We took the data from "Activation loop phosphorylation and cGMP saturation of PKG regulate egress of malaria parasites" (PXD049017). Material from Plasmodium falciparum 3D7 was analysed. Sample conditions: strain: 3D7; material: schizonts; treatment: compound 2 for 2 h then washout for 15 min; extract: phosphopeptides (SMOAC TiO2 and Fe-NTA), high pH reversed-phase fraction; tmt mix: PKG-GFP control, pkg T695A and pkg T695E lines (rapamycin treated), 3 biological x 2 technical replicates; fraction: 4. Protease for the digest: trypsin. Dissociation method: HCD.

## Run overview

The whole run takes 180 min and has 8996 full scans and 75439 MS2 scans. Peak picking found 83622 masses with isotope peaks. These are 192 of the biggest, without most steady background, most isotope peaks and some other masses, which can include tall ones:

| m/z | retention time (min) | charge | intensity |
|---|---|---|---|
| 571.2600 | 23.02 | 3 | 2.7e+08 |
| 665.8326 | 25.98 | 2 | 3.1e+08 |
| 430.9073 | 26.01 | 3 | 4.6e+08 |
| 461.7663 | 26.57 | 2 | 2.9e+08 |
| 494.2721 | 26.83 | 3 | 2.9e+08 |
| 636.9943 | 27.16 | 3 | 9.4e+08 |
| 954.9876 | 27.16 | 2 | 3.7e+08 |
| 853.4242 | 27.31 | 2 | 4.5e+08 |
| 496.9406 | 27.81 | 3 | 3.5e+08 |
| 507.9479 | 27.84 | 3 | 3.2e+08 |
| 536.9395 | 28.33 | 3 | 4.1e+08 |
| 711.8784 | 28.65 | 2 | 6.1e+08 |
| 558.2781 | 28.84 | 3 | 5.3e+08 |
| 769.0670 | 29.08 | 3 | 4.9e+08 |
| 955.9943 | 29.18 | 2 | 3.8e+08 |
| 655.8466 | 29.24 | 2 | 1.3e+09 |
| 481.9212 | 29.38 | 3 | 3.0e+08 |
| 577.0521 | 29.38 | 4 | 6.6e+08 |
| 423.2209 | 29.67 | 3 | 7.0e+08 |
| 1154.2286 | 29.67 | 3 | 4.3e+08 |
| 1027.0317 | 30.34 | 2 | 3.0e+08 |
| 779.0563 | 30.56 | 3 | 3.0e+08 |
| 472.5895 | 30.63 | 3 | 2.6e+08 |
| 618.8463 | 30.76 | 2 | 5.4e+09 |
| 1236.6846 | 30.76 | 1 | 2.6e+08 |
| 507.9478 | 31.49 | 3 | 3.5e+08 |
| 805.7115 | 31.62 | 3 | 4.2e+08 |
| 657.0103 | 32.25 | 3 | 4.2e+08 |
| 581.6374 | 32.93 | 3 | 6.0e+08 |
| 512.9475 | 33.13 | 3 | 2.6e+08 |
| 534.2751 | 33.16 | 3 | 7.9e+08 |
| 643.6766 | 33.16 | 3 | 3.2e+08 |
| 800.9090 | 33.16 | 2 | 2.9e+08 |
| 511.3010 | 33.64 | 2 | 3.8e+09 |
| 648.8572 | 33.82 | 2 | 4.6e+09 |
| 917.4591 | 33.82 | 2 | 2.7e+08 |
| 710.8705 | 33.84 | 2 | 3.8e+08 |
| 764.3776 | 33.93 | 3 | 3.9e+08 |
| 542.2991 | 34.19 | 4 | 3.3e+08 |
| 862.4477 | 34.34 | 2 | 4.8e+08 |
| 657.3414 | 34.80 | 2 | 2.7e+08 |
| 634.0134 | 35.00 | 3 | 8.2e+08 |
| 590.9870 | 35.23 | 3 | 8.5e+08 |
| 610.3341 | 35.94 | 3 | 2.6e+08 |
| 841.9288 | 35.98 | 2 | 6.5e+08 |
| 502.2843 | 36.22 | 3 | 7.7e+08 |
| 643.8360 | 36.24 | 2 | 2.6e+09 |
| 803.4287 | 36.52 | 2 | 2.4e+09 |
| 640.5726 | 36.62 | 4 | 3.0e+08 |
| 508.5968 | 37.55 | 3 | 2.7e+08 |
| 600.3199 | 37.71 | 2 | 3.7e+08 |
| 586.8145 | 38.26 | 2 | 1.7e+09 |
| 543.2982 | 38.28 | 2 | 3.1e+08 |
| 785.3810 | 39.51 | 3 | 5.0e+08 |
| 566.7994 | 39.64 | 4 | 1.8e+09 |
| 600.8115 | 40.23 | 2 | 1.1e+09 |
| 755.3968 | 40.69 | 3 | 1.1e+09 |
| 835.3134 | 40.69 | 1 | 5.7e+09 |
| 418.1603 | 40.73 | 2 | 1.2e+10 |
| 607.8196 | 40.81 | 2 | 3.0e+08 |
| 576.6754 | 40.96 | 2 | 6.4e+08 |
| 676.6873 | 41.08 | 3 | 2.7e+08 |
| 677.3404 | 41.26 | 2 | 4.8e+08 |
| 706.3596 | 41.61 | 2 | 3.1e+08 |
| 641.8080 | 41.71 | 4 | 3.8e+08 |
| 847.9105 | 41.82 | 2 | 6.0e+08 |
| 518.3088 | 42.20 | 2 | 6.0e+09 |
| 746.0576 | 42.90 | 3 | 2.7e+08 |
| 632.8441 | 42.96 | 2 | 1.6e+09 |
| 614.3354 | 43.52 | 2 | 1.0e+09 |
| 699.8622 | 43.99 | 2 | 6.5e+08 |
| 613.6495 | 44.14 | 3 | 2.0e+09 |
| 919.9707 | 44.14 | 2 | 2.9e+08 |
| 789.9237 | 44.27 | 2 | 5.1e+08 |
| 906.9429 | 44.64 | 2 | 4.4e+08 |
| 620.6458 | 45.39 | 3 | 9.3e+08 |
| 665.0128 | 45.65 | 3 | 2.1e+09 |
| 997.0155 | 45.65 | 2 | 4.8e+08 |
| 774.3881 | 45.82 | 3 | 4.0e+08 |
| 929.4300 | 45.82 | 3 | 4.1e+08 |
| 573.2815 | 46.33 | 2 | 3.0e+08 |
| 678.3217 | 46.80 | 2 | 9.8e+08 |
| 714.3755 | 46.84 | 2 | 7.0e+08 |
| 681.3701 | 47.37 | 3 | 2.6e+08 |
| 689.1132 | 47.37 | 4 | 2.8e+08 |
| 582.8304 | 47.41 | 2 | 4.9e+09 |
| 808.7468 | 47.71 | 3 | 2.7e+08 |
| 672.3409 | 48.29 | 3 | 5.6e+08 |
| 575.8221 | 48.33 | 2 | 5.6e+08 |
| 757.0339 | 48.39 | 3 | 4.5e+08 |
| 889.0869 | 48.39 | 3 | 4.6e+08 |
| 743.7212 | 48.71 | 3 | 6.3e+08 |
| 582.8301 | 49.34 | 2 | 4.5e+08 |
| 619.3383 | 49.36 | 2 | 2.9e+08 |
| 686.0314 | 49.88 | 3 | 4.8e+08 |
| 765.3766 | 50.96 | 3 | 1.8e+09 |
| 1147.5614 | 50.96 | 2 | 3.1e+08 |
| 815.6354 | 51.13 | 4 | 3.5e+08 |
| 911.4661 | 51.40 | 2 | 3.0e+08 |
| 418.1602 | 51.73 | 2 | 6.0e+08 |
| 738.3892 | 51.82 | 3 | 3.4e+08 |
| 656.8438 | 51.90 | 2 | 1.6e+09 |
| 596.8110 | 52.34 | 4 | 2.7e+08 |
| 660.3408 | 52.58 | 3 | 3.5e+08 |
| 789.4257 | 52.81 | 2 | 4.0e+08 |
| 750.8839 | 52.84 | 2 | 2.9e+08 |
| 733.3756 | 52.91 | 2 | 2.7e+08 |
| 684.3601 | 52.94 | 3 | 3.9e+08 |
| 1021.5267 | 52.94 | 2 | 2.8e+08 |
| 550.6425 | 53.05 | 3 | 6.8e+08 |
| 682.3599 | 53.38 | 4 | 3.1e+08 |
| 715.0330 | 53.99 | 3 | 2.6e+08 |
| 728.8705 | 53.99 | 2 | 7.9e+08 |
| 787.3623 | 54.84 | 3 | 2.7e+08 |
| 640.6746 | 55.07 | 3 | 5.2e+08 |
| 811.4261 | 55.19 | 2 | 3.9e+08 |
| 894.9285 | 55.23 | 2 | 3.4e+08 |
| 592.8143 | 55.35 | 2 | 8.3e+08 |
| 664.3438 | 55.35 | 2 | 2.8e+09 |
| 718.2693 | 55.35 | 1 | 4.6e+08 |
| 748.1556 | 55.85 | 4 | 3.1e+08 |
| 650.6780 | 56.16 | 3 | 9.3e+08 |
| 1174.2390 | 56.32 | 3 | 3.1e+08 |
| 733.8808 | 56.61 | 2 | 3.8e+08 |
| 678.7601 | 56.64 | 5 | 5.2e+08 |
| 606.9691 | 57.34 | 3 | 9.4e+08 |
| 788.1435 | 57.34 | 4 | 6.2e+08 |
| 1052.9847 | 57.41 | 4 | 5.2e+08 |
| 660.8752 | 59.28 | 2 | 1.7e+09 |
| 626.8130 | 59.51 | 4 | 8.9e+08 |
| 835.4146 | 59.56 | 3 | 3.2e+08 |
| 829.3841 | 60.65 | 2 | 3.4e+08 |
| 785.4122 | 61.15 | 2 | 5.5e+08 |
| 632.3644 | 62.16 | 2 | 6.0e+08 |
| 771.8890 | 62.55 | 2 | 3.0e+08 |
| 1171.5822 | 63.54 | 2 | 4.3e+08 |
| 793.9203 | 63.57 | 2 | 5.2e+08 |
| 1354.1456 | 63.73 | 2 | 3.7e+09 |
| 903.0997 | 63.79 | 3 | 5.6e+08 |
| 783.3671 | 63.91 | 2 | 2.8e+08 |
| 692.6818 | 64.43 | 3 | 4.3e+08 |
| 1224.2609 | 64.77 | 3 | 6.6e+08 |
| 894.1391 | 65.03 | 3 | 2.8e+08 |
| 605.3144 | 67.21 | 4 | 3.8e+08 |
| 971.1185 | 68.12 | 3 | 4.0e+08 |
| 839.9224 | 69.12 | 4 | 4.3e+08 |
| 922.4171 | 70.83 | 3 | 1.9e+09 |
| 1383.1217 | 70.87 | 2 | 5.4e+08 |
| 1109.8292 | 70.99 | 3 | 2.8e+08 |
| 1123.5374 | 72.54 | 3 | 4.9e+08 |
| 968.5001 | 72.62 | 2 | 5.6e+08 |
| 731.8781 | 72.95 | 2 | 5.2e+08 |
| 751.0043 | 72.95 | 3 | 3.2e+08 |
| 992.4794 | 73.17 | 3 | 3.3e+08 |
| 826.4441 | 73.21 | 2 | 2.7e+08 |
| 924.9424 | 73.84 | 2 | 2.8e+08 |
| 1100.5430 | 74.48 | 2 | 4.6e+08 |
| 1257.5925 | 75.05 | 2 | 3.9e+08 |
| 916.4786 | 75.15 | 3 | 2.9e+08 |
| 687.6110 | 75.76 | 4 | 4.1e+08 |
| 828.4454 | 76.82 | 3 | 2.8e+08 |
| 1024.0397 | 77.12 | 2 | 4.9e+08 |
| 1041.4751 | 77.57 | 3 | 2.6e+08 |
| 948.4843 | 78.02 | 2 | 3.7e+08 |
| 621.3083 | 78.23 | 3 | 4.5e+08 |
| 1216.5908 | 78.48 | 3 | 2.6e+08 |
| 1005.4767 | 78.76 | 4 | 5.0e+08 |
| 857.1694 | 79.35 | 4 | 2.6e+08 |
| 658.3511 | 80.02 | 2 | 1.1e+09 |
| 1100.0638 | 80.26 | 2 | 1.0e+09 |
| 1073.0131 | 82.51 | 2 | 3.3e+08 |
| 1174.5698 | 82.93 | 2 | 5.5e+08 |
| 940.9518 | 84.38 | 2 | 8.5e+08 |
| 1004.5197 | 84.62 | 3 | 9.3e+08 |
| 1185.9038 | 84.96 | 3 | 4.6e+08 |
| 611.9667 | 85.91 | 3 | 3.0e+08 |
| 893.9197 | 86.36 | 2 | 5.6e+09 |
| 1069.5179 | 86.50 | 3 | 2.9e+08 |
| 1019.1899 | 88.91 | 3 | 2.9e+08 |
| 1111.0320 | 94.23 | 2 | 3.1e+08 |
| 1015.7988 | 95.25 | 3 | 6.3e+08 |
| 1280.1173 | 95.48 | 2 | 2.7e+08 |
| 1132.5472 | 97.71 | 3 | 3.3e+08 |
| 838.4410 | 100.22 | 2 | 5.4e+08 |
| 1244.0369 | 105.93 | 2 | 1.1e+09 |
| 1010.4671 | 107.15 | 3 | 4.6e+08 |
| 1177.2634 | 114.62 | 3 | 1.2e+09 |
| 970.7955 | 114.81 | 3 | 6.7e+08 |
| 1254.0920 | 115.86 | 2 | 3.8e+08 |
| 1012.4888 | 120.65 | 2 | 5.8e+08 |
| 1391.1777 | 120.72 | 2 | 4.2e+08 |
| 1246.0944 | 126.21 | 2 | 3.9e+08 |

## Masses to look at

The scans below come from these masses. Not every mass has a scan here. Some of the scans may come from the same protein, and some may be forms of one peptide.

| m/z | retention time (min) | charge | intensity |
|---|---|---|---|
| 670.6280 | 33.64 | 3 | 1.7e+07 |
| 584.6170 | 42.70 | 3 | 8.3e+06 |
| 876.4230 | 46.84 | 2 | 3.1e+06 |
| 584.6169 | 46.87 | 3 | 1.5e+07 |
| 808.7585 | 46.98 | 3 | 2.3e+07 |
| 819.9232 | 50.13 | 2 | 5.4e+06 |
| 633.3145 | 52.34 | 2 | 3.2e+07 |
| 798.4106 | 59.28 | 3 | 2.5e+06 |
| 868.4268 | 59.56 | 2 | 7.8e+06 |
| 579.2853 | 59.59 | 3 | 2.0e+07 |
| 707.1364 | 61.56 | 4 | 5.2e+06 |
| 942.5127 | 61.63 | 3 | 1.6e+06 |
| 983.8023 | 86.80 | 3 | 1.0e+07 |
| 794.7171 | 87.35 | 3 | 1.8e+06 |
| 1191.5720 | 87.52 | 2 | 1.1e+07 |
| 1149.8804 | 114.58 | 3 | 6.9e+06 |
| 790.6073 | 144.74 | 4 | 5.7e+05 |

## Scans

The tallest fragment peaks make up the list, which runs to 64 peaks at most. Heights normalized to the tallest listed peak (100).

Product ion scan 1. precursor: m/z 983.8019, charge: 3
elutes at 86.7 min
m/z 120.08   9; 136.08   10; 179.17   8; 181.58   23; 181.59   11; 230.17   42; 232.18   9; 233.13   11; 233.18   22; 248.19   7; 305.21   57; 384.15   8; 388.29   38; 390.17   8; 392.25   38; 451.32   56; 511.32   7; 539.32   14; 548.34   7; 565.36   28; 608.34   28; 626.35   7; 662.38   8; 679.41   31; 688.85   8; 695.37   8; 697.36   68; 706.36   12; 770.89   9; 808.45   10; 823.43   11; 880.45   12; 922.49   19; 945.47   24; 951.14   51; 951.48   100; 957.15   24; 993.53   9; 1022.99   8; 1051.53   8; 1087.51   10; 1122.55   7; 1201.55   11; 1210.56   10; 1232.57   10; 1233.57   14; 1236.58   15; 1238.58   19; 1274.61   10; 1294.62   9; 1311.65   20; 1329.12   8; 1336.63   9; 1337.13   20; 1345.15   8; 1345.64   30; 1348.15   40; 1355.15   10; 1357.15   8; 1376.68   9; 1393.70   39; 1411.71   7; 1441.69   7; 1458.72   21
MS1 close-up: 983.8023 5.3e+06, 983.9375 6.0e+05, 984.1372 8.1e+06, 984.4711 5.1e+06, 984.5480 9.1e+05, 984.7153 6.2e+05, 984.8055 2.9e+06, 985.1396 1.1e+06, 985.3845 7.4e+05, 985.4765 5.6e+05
Proposed peptide: [TMTpro]-SFSS[Phospho]QGIREDFPYENENNK[TMTpro], 0.75; [TMTpro]-SFS[Phospho]SQGIREDFPYENENNK[TMTpro], 0.25
The doubt is over which residue is modified.
Peak identities under the best match:
immonium F: 120.08
immonium Y: 136.08
tag ion: 305.21
internal PYE: 390.17
b1: 392.25
y1: 451.32
a2: 511.32
b2: 539.32
y2-NH3: 548.34
y2: 565.36
b3-H2O: 608.34
b3: 626.35
y3-NH3: 662.38
y3: 679.41
b4-H3PO4: 695.37
b10-H3PO4++: 697.36
b11-H3PO4++: 770.89
y4: 808.45
b5-H3PO4: 823.43
b6-H3PO4: 880.45
y5: 922.49
precursor-H3PO4+++: 951.14
precursor-H3PO4+++ isotope: 951.48
b7-H3PO4: 993.53
y6: 1051.53
y8-NH3: 1294.62
y8: 1311.65
b10-H3PO4: 1393.70
y9-NH3: 1441.69
y9: 1458.72

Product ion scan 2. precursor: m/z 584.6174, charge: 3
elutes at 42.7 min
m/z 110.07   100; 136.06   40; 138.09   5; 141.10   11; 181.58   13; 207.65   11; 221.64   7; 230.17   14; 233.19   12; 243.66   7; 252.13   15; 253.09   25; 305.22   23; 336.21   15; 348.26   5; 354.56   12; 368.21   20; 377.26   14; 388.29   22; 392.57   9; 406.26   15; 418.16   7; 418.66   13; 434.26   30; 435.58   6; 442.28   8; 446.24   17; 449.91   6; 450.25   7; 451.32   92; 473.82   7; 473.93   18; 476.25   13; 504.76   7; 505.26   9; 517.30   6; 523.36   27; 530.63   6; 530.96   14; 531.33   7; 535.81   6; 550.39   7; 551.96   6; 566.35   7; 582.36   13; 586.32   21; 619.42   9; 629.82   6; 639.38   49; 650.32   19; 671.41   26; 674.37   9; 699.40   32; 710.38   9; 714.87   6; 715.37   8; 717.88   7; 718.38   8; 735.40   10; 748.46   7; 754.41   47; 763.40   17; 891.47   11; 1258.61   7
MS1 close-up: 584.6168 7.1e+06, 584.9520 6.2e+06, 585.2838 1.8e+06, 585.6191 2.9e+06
Proposed peptide: [TMTpro]-EM[Oxidation]S[Phospho]IHDGMK[TMTpro], 0.99
Peak identities:
immonium H: 110.07
tag ion: 305.22
a1: 406.26
b1: 434.26
y5++: 446.24
y1: 451.32
b2-CH4SO: 517.30
precursor-H3PO4+++: 551.96
y2: 582.36
y3: 639.38
b3-H3PO4: 650.32
y4: 754.41
b4-H3PO4: 763.40
y5: 891.47

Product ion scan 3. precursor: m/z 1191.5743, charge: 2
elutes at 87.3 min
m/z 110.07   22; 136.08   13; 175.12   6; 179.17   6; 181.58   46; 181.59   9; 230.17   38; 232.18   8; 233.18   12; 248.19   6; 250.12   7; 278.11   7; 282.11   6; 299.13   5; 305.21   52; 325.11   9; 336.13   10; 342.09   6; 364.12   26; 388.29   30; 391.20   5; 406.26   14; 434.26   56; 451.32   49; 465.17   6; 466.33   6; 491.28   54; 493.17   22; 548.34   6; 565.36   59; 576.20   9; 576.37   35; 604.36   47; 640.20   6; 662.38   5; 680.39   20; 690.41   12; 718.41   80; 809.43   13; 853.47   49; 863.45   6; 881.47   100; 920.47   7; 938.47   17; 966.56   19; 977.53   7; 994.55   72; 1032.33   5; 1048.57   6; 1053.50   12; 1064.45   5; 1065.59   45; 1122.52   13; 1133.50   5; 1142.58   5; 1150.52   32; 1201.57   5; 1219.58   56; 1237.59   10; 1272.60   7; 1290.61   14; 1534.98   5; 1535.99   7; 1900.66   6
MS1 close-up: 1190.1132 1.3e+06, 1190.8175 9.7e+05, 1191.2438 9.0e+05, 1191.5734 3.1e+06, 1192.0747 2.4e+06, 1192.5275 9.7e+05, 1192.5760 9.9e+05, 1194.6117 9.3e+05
Proposed peptide: [TMTpro]-EGINYLAPS[Phospho]DEEDNK[TMTpro], 0.99
Peak identities:
immonium Y: 136.08
internal NY-CO: 250.12
internal NY: 278.11
tag ion: 305.21
internal INY: 391.20
a1: 406.26
b1: 434.26
y1: 451.32
b2: 491.28
y2-NH3: 548.34
y2: 565.36
a3: 576.37
b3: 604.36
y3-H2O: 662.38
y3: 680.39
a4: 690.41
b4: 718.41
y4: 809.43
a5: 853.47
b5-H2O: 863.45
b5: 881.47
y5-H2O: 920.47
y5: 938.47
a6: 966.56
b6-NH3: 977.53
b6: 994.55
b7-NH3: 1048.57
y6: 1053.50
b7: 1065.59
y7-H3PO4: 1122.52
precursor-H3PO4++: 1142.58
y8-H3PO4: 1219.58
y9-H3PO4: 1290.61

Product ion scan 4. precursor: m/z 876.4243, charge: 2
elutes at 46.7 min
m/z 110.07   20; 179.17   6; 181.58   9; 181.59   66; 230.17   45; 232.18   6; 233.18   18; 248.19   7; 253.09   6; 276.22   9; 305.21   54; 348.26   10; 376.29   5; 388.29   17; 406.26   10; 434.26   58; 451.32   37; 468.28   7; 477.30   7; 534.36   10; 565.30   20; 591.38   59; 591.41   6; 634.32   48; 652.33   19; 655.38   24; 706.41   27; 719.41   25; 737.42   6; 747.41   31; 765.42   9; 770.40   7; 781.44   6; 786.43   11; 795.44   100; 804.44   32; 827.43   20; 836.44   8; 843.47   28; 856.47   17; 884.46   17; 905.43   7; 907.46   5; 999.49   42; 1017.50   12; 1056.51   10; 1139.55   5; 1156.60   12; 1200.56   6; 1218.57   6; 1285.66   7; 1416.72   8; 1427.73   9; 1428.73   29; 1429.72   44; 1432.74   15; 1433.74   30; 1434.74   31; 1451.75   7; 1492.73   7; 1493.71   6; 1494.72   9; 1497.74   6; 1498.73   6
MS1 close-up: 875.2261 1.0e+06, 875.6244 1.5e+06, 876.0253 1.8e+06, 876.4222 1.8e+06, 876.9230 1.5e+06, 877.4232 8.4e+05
Proposed peptide: [TMTpro]-EMS[Phospho]IHDGM[Oxidation]K[TMTpro], 0.99
Peak identities:
immonium H: 110.07
tag ion: 305.21
a1: 406.26
b1: 434.26
y1: 451.32
y2-CH4SO: 534.36
b2: 565.30
y3-CH4SO: 591.38
b3-H3PO4: 634.32
y3: 655.38
y4-CH4SO: 706.41
b4-H3PO4: 747.41
y4: 770.40
precursor-H3PO4++: 827.43
y5-CH4SO: 843.47
b5-H3PO4: 884.46
y5: 907.46
b6-H3PO4: 999.49
b7-H3PO4: 1056.51

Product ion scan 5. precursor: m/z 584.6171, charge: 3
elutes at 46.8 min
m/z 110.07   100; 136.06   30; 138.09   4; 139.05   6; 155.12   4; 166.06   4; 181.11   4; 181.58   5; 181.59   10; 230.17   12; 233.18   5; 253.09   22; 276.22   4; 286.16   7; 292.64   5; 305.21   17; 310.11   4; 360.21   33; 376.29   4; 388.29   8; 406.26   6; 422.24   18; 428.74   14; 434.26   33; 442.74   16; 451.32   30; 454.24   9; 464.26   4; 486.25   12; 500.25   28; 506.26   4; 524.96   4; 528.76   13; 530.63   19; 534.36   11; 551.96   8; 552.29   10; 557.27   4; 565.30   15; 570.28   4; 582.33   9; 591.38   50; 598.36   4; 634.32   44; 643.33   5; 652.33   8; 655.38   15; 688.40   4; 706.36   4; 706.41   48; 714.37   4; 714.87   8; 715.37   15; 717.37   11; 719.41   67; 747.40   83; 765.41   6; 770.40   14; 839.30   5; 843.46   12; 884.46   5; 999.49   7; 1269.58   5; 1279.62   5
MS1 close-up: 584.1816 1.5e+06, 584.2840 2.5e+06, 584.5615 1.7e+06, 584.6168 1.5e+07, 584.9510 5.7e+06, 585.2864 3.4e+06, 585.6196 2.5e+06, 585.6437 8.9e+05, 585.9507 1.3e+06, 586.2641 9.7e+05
The same neutral mass as scan 4, in a different charge state and at about the same time. Shared peaks include that scan's b1, b2, y1, y3 and y4.
Proposed peptide: [TMTpro]-EMS[Phospho]IHDGM[Oxidation]K[TMTpro], 0.99
Peak identities:
immonium H: 110.07
internal HD: 253.09
tag ion: 305.21
internal HDG: 310.11
a1: 406.26
y5-CH4SO++: 422.24
b1: 434.26
b5-H3PO4++: 442.74
y1: 451.32
y5++: 454.24
b6-H3PO4++: 500.25
b7-H3PO4++: 528.76
y2-CH4SO: 534.36
precursor-H3PO4+++: 551.96
precursor-H3PO4+++ isotope: 552.29
b2: 565.30
y3-CH4SO: 591.38
y2: 598.36
b3-H3PO4: 634.32
y3: 655.38
y4-CH4SO: 706.41
b4-H3PO4: 747.40
y4: 770.40
y5-CH4SO: 843.46
b5-H3PO4: 884.46
b6-H3PO4: 999.49

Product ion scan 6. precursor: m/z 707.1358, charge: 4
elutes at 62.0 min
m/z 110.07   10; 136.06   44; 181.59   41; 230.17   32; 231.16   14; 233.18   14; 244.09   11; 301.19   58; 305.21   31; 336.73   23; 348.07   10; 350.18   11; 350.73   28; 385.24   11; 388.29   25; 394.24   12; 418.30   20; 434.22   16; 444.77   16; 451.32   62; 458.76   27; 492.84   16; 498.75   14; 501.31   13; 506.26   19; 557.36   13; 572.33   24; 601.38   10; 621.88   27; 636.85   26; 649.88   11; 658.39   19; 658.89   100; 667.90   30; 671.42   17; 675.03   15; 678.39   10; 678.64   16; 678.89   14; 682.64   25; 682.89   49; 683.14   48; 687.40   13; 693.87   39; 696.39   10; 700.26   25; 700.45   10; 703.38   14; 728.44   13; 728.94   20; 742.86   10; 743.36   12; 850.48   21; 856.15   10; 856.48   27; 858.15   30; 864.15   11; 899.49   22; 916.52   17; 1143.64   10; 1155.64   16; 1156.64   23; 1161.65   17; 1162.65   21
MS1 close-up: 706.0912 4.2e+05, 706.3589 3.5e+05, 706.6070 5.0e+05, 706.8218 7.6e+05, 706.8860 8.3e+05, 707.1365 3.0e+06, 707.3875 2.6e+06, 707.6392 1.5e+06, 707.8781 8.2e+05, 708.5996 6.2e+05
Proposed peptide: [TMTpro]-RAS[Phospho]VSEINENVEETK[TMTpro]K[TMTpro], 0.99
Peak identities:
b1++: 231.16
b3-H3PO4++: 301.19
tag ion: 305.21
b3++: 350.18
b4-H3PO4++: 350.73
b5-H3PO4++: 394.24
b5-H2O++: 434.22
y1: 451.32
b6-H3PO4++: 458.76
y3++: 492.84
b6-H2O++: 498.75
y4++: 557.36
b8-H3PO4++: 572.33
b3-H3PO4: 601.38
y5++: 621.88
b9-H3PO4++: 636.85
y6++: 671.42
precursor-H3PO4++++: 682.64
precursor-H3PO4++++ isotope: 682.89
precursor-H3PO4++++ 2nd isotope: 683.14
b10-H3PO4++: 693.87
b4-H3PO4: 700.45
y7++: 728.44
y7++ isotope: 728.94
b10++: 742.86
b10++ isotope: 743.36
b6-H3PO4: 916.52
b8-H3PO4: 1143.64

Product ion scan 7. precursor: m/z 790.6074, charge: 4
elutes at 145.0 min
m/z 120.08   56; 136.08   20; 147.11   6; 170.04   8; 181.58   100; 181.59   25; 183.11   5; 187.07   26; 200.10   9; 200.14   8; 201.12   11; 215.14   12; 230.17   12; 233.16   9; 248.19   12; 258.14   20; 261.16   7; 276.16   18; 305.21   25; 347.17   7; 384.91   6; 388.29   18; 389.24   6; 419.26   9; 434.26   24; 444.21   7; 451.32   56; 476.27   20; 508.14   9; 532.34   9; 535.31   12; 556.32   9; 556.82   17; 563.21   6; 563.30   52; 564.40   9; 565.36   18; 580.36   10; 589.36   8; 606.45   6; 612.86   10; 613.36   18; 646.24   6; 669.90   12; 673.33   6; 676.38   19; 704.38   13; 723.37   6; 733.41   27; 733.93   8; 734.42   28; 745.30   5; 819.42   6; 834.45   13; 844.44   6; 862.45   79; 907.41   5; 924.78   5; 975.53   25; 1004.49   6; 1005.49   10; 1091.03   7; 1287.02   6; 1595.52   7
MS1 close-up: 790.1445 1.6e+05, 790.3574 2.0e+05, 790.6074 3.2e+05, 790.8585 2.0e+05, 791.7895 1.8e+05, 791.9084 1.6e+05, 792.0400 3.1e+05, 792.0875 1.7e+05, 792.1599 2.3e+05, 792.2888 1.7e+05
Proposed peptide: unknown

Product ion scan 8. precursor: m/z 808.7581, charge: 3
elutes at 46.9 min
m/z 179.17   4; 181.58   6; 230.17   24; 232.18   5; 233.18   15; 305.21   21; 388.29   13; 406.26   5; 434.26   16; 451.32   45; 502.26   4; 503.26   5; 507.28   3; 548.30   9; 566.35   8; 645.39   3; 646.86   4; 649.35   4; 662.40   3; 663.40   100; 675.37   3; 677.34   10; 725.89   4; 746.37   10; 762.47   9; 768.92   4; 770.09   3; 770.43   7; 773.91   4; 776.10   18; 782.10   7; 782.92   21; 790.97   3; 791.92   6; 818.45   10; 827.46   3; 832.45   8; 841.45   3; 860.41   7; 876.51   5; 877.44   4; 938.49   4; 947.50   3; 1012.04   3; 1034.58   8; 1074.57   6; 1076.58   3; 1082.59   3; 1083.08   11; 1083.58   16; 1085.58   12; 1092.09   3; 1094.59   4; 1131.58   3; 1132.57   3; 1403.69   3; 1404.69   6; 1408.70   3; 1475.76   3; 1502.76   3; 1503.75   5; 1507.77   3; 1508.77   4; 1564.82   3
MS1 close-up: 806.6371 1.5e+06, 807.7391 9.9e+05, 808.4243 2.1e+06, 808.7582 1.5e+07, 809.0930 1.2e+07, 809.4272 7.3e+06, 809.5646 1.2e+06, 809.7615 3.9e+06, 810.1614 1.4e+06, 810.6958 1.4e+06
Proposed peptide: [TMTpro]-ENES[Phospho]NK[TMTpro]GTNVPDK[TMTpro], 0.99
Peak identities:
tag ion: 305.21
a1: 406.26
b1: 434.26
y1: 451.32
b2: 548.30
y2: 566.35
y3-H2O: 645.39
b6-H3PO4++: 646.86
a3: 649.35
y3: 663.40
b7-H3PO4++: 675.37
b3: 677.34
b8-H3PO4++: 725.89
b4-H3PO4: 746.37
y4: 762.47
precursor-H3PO4+++: 776.10
b9-H3PO4++: 782.92
y9++: 790.97
b10-H3PO4++: 832.45
b5-H3PO4: 860.41
y5: 876.51
b12-H3PO4++: 938.49
y7: 1034.58
b9-H3PO4: 1564.82

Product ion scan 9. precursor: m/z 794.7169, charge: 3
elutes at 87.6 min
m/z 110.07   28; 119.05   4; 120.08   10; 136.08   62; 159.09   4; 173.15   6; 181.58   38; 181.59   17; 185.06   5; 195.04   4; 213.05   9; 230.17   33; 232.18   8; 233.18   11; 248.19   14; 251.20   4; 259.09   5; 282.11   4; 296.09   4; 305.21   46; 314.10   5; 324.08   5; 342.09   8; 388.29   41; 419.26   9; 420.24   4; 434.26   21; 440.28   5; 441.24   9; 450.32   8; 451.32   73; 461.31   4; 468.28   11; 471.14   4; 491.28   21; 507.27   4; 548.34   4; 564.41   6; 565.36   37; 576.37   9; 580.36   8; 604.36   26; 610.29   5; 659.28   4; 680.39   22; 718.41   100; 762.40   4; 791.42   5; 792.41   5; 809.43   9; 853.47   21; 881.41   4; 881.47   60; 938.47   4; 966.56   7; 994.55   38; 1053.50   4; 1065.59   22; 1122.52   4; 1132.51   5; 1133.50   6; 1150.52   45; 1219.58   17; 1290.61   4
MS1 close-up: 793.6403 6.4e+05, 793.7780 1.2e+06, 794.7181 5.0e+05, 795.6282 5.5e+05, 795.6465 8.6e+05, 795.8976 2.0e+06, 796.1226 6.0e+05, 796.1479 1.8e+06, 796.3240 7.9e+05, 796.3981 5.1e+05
Same neutral mass as scan 3, in a different charge state and at about the same time. The peaks in common include scan 3's b6, b7, y1, y2, y3, y4, y5 and y6.
Proposed peptide: [TMTpro]-EGINYLAPS[Phospho]DEEDNK[TMTpro], 0.99
Peak identities:
immonium Y: 136.08
internal EE: 259.09
tag ion: 305.21
b1: 434.26
y1: 451.32
b2: 491.28
y2-NH3: 548.34
y2: 565.36
a3: 576.37
b3: 604.36
y8-H3PO4++: 610.29
y8++: 659.28
y3: 680.39
b4: 718.41
y4-H2O: 791.42
y4-NH3: 792.41
y4: 809.43
a5: 853.47
b5: 881.47
y5: 938.47
a6: 966.56
b6: 994.55
y6: 1053.50
b7: 1065.59
y7-H3PO4: 1122.52
y8-H3PO4: 1219.58
y9-H3PO4: 1290.61

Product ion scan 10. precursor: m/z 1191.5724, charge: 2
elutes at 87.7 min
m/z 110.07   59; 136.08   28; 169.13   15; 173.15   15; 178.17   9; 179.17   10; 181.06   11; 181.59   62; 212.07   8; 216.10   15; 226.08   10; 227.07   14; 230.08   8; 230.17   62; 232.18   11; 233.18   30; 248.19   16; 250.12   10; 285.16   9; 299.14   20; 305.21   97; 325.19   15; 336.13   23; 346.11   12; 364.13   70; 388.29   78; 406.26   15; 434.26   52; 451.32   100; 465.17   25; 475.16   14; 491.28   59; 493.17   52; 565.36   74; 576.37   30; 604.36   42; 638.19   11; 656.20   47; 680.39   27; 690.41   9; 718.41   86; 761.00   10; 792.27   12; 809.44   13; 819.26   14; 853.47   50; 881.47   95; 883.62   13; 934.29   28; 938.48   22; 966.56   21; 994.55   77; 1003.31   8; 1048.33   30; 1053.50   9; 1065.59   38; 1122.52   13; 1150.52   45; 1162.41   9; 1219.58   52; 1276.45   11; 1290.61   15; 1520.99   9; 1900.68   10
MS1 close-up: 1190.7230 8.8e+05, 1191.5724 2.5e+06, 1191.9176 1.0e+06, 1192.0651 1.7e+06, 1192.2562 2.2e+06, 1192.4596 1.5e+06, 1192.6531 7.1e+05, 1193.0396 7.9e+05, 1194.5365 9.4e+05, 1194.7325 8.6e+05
The same neutral mass as scan 9, at another charge and at about the same time. The peaks in common include that scan's b6, b7, y1, y2, y3, y4, y5 and y6.
Proposed peptide: [TMTpro]-EGINYLAPS[Phospho]DEEDNK[TMTpro], 0.99
Peak identities:
immonium Y: 136.08
internal DN: 230.08
internal GIN: 285.16
tag ion: 305.21
a1: 406.26
b1: 434.26
y1: 451.32
b2: 491.28
y2: 565.36
a3: 576.37
b3: 604.36
y3: 680.39
a4: 690.41
b4: 718.41
y4: 809.44
a5: 853.47
b5: 881.47
y5: 938.48
a6: 966.56
b6: 994.55
y6: 1053.50
b7: 1065.59
y7-H3PO4: 1122.52
y8-H3PO4: 1219.58
y9-H3PO4: 1290.61

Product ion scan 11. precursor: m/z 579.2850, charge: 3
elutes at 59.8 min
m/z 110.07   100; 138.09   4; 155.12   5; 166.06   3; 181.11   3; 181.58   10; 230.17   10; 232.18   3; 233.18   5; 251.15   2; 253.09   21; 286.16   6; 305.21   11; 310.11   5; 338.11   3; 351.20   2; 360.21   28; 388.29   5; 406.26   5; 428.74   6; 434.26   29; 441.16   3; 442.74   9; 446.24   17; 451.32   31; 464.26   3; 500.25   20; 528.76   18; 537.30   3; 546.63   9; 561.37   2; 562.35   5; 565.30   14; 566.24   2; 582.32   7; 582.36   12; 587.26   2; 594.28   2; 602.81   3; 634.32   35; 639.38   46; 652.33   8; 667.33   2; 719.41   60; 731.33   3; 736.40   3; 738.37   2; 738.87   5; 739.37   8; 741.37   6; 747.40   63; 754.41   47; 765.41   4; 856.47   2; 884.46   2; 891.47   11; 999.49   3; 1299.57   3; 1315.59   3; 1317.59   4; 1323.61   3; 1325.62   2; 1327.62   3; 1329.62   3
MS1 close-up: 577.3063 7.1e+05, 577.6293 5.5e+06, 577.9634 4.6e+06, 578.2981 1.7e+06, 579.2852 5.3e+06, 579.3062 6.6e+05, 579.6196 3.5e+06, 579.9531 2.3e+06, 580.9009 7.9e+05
Against scan 5, this peptide measures about 16.00 Da lighter. Shared peaks include scan 5's b1, b2 and y1. Shifted by that mass, divided by the ion's charge: that scan's y2 to 582.36, y3 to 639.38, y4 to 754.41, y5++ to 446.24.
Proposed peptide: [TMTpro]-EMS[Phospho]IHDGMK[TMTpro], 0.99
Peak identities:
immonium H: 110.07
internal IH: 251.15
internal HD: 253.09
tag ion: 305.21
internal HDG: 310.11
a1: 406.26
b1: 434.26
internal HDGM: 441.16
b5-H3PO4++: 442.74
y5++: 446.24
y1: 451.32
b6-H3PO4++: 500.25
b7-H3PO4++: 528.76
a2: 537.30
precursor-H3PO4+++: 546.63
b2: 565.30
y2: 582.36
b8-H3PO4++: 594.28
y8-H3PO4++: 602.81
b3-H3PO4: 634.32
y3: 639.38
y4-H2O: 736.40
b4-H3PO4: 747.40
y4: 754.41
b5-H3PO4: 884.46
y5: 891.47
b6-H3PO4: 999.49

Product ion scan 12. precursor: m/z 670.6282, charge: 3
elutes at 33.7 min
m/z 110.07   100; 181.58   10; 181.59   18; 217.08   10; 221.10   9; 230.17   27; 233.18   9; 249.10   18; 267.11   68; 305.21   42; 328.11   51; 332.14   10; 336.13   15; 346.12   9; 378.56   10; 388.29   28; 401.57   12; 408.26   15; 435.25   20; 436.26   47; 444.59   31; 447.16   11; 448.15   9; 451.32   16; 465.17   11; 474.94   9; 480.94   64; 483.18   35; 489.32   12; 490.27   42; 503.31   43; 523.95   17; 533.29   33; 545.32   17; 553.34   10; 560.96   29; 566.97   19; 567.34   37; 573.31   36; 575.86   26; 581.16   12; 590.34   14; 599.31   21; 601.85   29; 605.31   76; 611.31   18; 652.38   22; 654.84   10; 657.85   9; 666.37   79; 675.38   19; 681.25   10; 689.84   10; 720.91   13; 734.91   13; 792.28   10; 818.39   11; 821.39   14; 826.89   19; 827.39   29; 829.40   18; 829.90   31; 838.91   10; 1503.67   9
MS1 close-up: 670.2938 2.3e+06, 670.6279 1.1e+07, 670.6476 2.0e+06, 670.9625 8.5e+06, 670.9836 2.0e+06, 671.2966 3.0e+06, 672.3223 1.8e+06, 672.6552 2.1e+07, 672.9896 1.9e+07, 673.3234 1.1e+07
Proposed peptide: [TMTpro]-MHK[TMTpro]QS[Phospho]EHET[Phospho]D, 0.99
Peak identities:
immonium H: 110.07
y2-H3PO4: 217.08
tag ion: 305.21
y3-H3PO4: 346.12
a1: 408.26
b1: 436.26
y4-H3PO4: 483.18
b3++: 503.31
a2: 545.32
b4++: 567.34
b2: 573.31
y4: 581.16
b5-H3PO4++: 601.85
b6-H3PO4++: 666.37
b7-H3PO4++: 734.91

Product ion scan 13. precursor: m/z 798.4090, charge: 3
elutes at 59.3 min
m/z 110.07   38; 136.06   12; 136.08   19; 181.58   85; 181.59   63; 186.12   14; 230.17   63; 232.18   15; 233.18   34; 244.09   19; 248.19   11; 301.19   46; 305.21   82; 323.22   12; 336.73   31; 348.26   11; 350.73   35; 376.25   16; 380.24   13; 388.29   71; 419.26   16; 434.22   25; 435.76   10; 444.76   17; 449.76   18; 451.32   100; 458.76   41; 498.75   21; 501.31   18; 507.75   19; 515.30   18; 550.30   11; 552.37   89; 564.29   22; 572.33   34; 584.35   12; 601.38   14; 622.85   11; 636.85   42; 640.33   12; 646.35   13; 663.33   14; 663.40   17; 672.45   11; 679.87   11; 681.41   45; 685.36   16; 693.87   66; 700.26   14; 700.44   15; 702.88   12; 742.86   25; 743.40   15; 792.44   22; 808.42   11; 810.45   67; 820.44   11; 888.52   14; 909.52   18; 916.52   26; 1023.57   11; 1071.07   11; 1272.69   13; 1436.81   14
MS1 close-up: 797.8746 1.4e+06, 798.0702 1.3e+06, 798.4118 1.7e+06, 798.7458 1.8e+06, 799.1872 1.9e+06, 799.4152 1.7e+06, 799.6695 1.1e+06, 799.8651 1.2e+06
Proposed peptide: [TMTpro]-RAS[Phospho]VSEINENVEETK[TMTpro], 0.99
Peak identities:
internal NE: 244.09
b3-H3PO4++: 301.19
tag ion: 305.21
b4-H3PO4++: 350.73
b5-H2O++: 434.22
y1: 451.32
b6-H3PO4++: 458.76
b6-H2O++: 498.75
b6++: 507.75
b7-H3PO4++: 515.30
y2: 552.37
b7++: 564.29
b8-H3PO4++: 572.33
b3-H3PO4: 601.38
b9-H3PO4++: 636.85
y3-H2O: 663.40
y3: 681.41
b10-H3PO4++: 693.87
b4-H3PO4: 700.44
b10++: 742.86
b11-H3PO4++: 743.40
y4-H2O: 792.44
y4: 810.45
y5: 909.52
b6-H3PO4: 916.52
y6: 1023.57
b9-H3PO4: 1272.69

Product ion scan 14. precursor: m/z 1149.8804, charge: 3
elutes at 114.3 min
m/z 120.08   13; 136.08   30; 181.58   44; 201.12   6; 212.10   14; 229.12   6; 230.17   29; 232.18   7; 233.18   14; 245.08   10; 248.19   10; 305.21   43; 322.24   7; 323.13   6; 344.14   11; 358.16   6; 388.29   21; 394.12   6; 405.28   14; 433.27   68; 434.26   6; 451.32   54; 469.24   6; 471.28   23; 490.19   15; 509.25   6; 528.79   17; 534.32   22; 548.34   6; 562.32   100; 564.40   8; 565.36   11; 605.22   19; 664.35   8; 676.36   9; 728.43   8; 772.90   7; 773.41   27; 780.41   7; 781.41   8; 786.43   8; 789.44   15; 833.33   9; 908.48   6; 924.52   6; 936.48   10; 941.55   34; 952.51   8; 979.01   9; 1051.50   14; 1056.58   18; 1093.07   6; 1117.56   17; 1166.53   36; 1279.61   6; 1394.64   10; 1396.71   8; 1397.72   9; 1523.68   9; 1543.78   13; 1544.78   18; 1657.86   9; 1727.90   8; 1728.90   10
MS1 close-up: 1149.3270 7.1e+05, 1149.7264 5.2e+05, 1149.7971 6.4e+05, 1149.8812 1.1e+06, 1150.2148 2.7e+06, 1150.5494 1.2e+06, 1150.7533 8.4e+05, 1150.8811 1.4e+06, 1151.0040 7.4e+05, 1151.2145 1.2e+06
Proposed peptide: [TMTpro]-QEPNYDDIDEVALFS[Phospho]GVDDGRYNK[TMTpro], 0.99
Peak identities:
immonium F: 120.08
immonium Y: 136.08
internal DI-CO: 201.12
internal PN: 212.10
internal DI: 229.12
internal DE: 245.08
tag ion: 305.21
internal DDI: 344.14
internal IDE: 358.16
internal YDD: 394.12
a1: 405.28
b1: 433.27
y4-NH3++: 434.26
y1: 451.32
y5++: 471.28
internal PNYD: 490.19
y6++: 528.79
a2: 534.32
y2-NH3: 548.34
b2: 562.32
y2: 565.36
internal PNYDD: 605.22
y9++: 664.35
y3: 728.43
b4: 773.41
a5: 908.48
y5-NH3: 924.52
b5: 936.48
y5: 941.55
b6: 1051.50
y6: 1056.58
b7: 1166.53
b8: 1279.61
b9: 1394.64
y10-H3PO4: 1396.71
y10-H3PO4 isotope: 1397.72
b10: 1523.68
y11-H3PO4: 1543.78
y11-H3PO4 isotope: 1544.78
y13-H3PO4: 1727.90
y13-H3PO4 isotope: 1728.90

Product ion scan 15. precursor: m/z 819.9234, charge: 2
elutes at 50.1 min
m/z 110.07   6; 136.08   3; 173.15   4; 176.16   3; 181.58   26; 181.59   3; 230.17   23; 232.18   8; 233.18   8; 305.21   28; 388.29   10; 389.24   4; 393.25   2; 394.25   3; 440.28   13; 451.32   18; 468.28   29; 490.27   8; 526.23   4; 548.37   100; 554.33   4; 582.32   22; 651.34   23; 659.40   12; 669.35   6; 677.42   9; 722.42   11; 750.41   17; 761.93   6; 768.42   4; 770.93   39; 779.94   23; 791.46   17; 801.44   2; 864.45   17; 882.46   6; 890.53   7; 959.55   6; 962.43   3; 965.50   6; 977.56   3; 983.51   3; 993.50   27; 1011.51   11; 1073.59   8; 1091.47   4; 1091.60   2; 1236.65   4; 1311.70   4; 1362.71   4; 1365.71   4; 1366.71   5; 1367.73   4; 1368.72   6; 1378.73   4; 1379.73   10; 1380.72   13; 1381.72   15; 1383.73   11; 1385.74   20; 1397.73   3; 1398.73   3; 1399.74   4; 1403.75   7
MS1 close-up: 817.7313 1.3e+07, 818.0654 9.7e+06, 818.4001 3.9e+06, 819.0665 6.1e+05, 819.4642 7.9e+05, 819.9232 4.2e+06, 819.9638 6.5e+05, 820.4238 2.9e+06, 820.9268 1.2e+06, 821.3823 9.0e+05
Proposed peptide: [TMTpro]-YNS[Phospho]VNEPK[TMTpro], 0.99
Peak identities:
immonium Y: 136.08
tag ion: 305.21
a1: 440.28
y1: 451.32
b1: 468.28
y2: 548.37
a2: 554.33
b2: 582.32
b3-H3PO4: 651.34
y3-H2O: 659.40
y3: 677.42
b4-H3PO4: 750.41
precursor-H3PO4++: 770.93
y4: 791.46
b5-H3PO4: 864.45
y5: 890.53
y6-H3PO4: 959.55
b5: 962.43
b6-H3PO4: 993.50
y7-H3PO4: 1073.59
b6: 1091.47

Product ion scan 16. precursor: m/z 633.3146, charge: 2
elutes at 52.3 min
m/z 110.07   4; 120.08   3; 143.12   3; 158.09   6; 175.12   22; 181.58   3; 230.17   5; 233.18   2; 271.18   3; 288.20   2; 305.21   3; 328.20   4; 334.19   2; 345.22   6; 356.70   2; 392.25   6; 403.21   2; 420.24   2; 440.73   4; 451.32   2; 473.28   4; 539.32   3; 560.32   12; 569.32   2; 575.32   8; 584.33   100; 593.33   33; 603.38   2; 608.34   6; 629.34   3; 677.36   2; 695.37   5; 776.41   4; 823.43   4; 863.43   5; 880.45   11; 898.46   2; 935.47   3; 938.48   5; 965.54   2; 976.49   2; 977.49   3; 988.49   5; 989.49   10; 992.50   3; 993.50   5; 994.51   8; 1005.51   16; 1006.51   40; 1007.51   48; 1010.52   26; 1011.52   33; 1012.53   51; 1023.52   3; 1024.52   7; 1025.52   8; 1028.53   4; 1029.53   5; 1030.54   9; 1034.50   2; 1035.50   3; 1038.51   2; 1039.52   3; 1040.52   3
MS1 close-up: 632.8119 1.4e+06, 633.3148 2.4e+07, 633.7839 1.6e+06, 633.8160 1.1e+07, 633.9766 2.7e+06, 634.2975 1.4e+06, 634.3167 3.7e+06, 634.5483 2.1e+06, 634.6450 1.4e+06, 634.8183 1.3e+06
Proposed peptide: [TMTpro]-SFS[Phospho]SQGIR, 0.98
Peak identities:
immonium F: 120.08
y1-NH3: 158.09
y1: 175.12
y2-NH3: 271.18
y2: 288.20
tag ion: 305.21
y3-NH3: 328.20
y3: 345.22
b1: 392.25
y4: 473.28
b2: 539.32
y5: 560.32
precursor-H3PO4++: 584.33
b3-H3PO4: 608.34
y6-H3PO4: 629.34
b4-H3PO4: 695.37
y7-H3PO4: 776.41
b5-H3PO4: 823.43
b6-H3PO4: 880.45

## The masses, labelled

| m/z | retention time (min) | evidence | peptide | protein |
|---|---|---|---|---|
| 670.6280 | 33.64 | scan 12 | [TMTpro]-MHK[TMTpro]QS[Phospho]EHET[Phospho]D | U3 small nucleolar RNA-associated protein 7, putative (Q8IBM7) |
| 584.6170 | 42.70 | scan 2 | [TMTpro]-EM[Oxidation]S[Phospho]IHDGMK[TMTpro] | EMP1-trafficking protein (Q8IBF2) |
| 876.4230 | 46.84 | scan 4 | [TMTpro]-EMS[Phospho]IHDGM[Oxidation]K[TMTpro] | EMP1-trafficking protein (Q8IBF2) |
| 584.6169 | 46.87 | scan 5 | [TMTpro]-EMS[Phospho]IHDGM[Oxidation]K[TMTpro] | EMP1-trafficking protein (Q8IBF2) |
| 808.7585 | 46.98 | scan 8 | [TMTpro]-ENES[Phospho]NK[TMTpro]GTNVPDK[TMTpro] | EMP1-trafficking protein (Q8IBF2) |
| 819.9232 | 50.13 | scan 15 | [TMTpro]-YNS[Phospho]VNEPK[TMTpro] | U3 small nucleolar RNA-associated protein 7, putative (Q8IBM7) |
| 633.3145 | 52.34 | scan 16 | [TMTpro]-SFS[Phospho]SQGIR | EMP1-trafficking protein (Q8IBF2) |
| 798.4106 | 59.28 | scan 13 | [TMTpro]-RAS[Phospho]VSEINENVEETK[TMTpro] | EMP1-trafficking protein (Q8IBF2) |
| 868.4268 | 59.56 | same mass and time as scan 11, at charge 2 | [TMTpro]-EMS[Phospho]IHDGMK[TMTpro] | EMP1-trafficking protein (Q8IBF2) |
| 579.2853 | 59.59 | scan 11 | [TMTpro]-EMS[Phospho]IHDGMK[TMTpro] | EMP1-trafficking protein (Q8IBF2) |
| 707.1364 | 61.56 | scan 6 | [TMTpro]-RAS[Phospho]VSEINENVEETK[TMTpro]K[TMTpro] | EMP1-trafficking protein (Q8IBF2) |
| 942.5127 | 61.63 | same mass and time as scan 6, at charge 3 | [TMTpro]-RAS[Phospho]VSEINENVEETK[TMTpro]K[TMTpro] | EMP1-trafficking protein (Q8IBF2) |
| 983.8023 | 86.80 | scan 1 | [TMTpro]-SFSS[Phospho]QGIREDFPYENENNK[TMTpro] (site uncertain) | EMP1-trafficking protein (Q8IBF2) |
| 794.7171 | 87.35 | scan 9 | [TMTpro]-EGINYLAPS[Phospho]DEEDNK[TMTpro] | U3 small nucleolar RNA-associated protein 7, putative (Q8IBM7) |
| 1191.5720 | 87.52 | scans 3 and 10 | [TMTpro]-EGINYLAPS[Phospho]DEEDNK[TMTpro] | U3 small nucleolar RNA-associated protein 7, putative (Q8IBM7) |
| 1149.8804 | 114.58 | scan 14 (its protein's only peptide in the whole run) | [TMTpro]-QEPNYDDIDEVALFS[Phospho]GVDDGRYNK[TMTpro] | Uncharacterized protein (Q7KWI7) (rests on one peptide) |
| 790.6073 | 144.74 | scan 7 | unlabelled | - |

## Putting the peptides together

- Scans 1, 2, 4, 5, 6, 8, 11, 13 and 16: 6 peptides of EMP1-trafficking protein (PF3D7_0730900, Q8IBF2). These scans cover residues 1140-1155, 1176-1184, 1195-1202, 1675-1693 and 1794-1806 of its 2110 residues.
- Scans 3, 9, 10, 12 and 15: 3 peptides of U3 small nucleolar RNA-associated protein 7, putative (PF3D7_0722600, Q8IBM7). These scans cover residues 106-113, 182-196 and 593-602 of its 602 residues.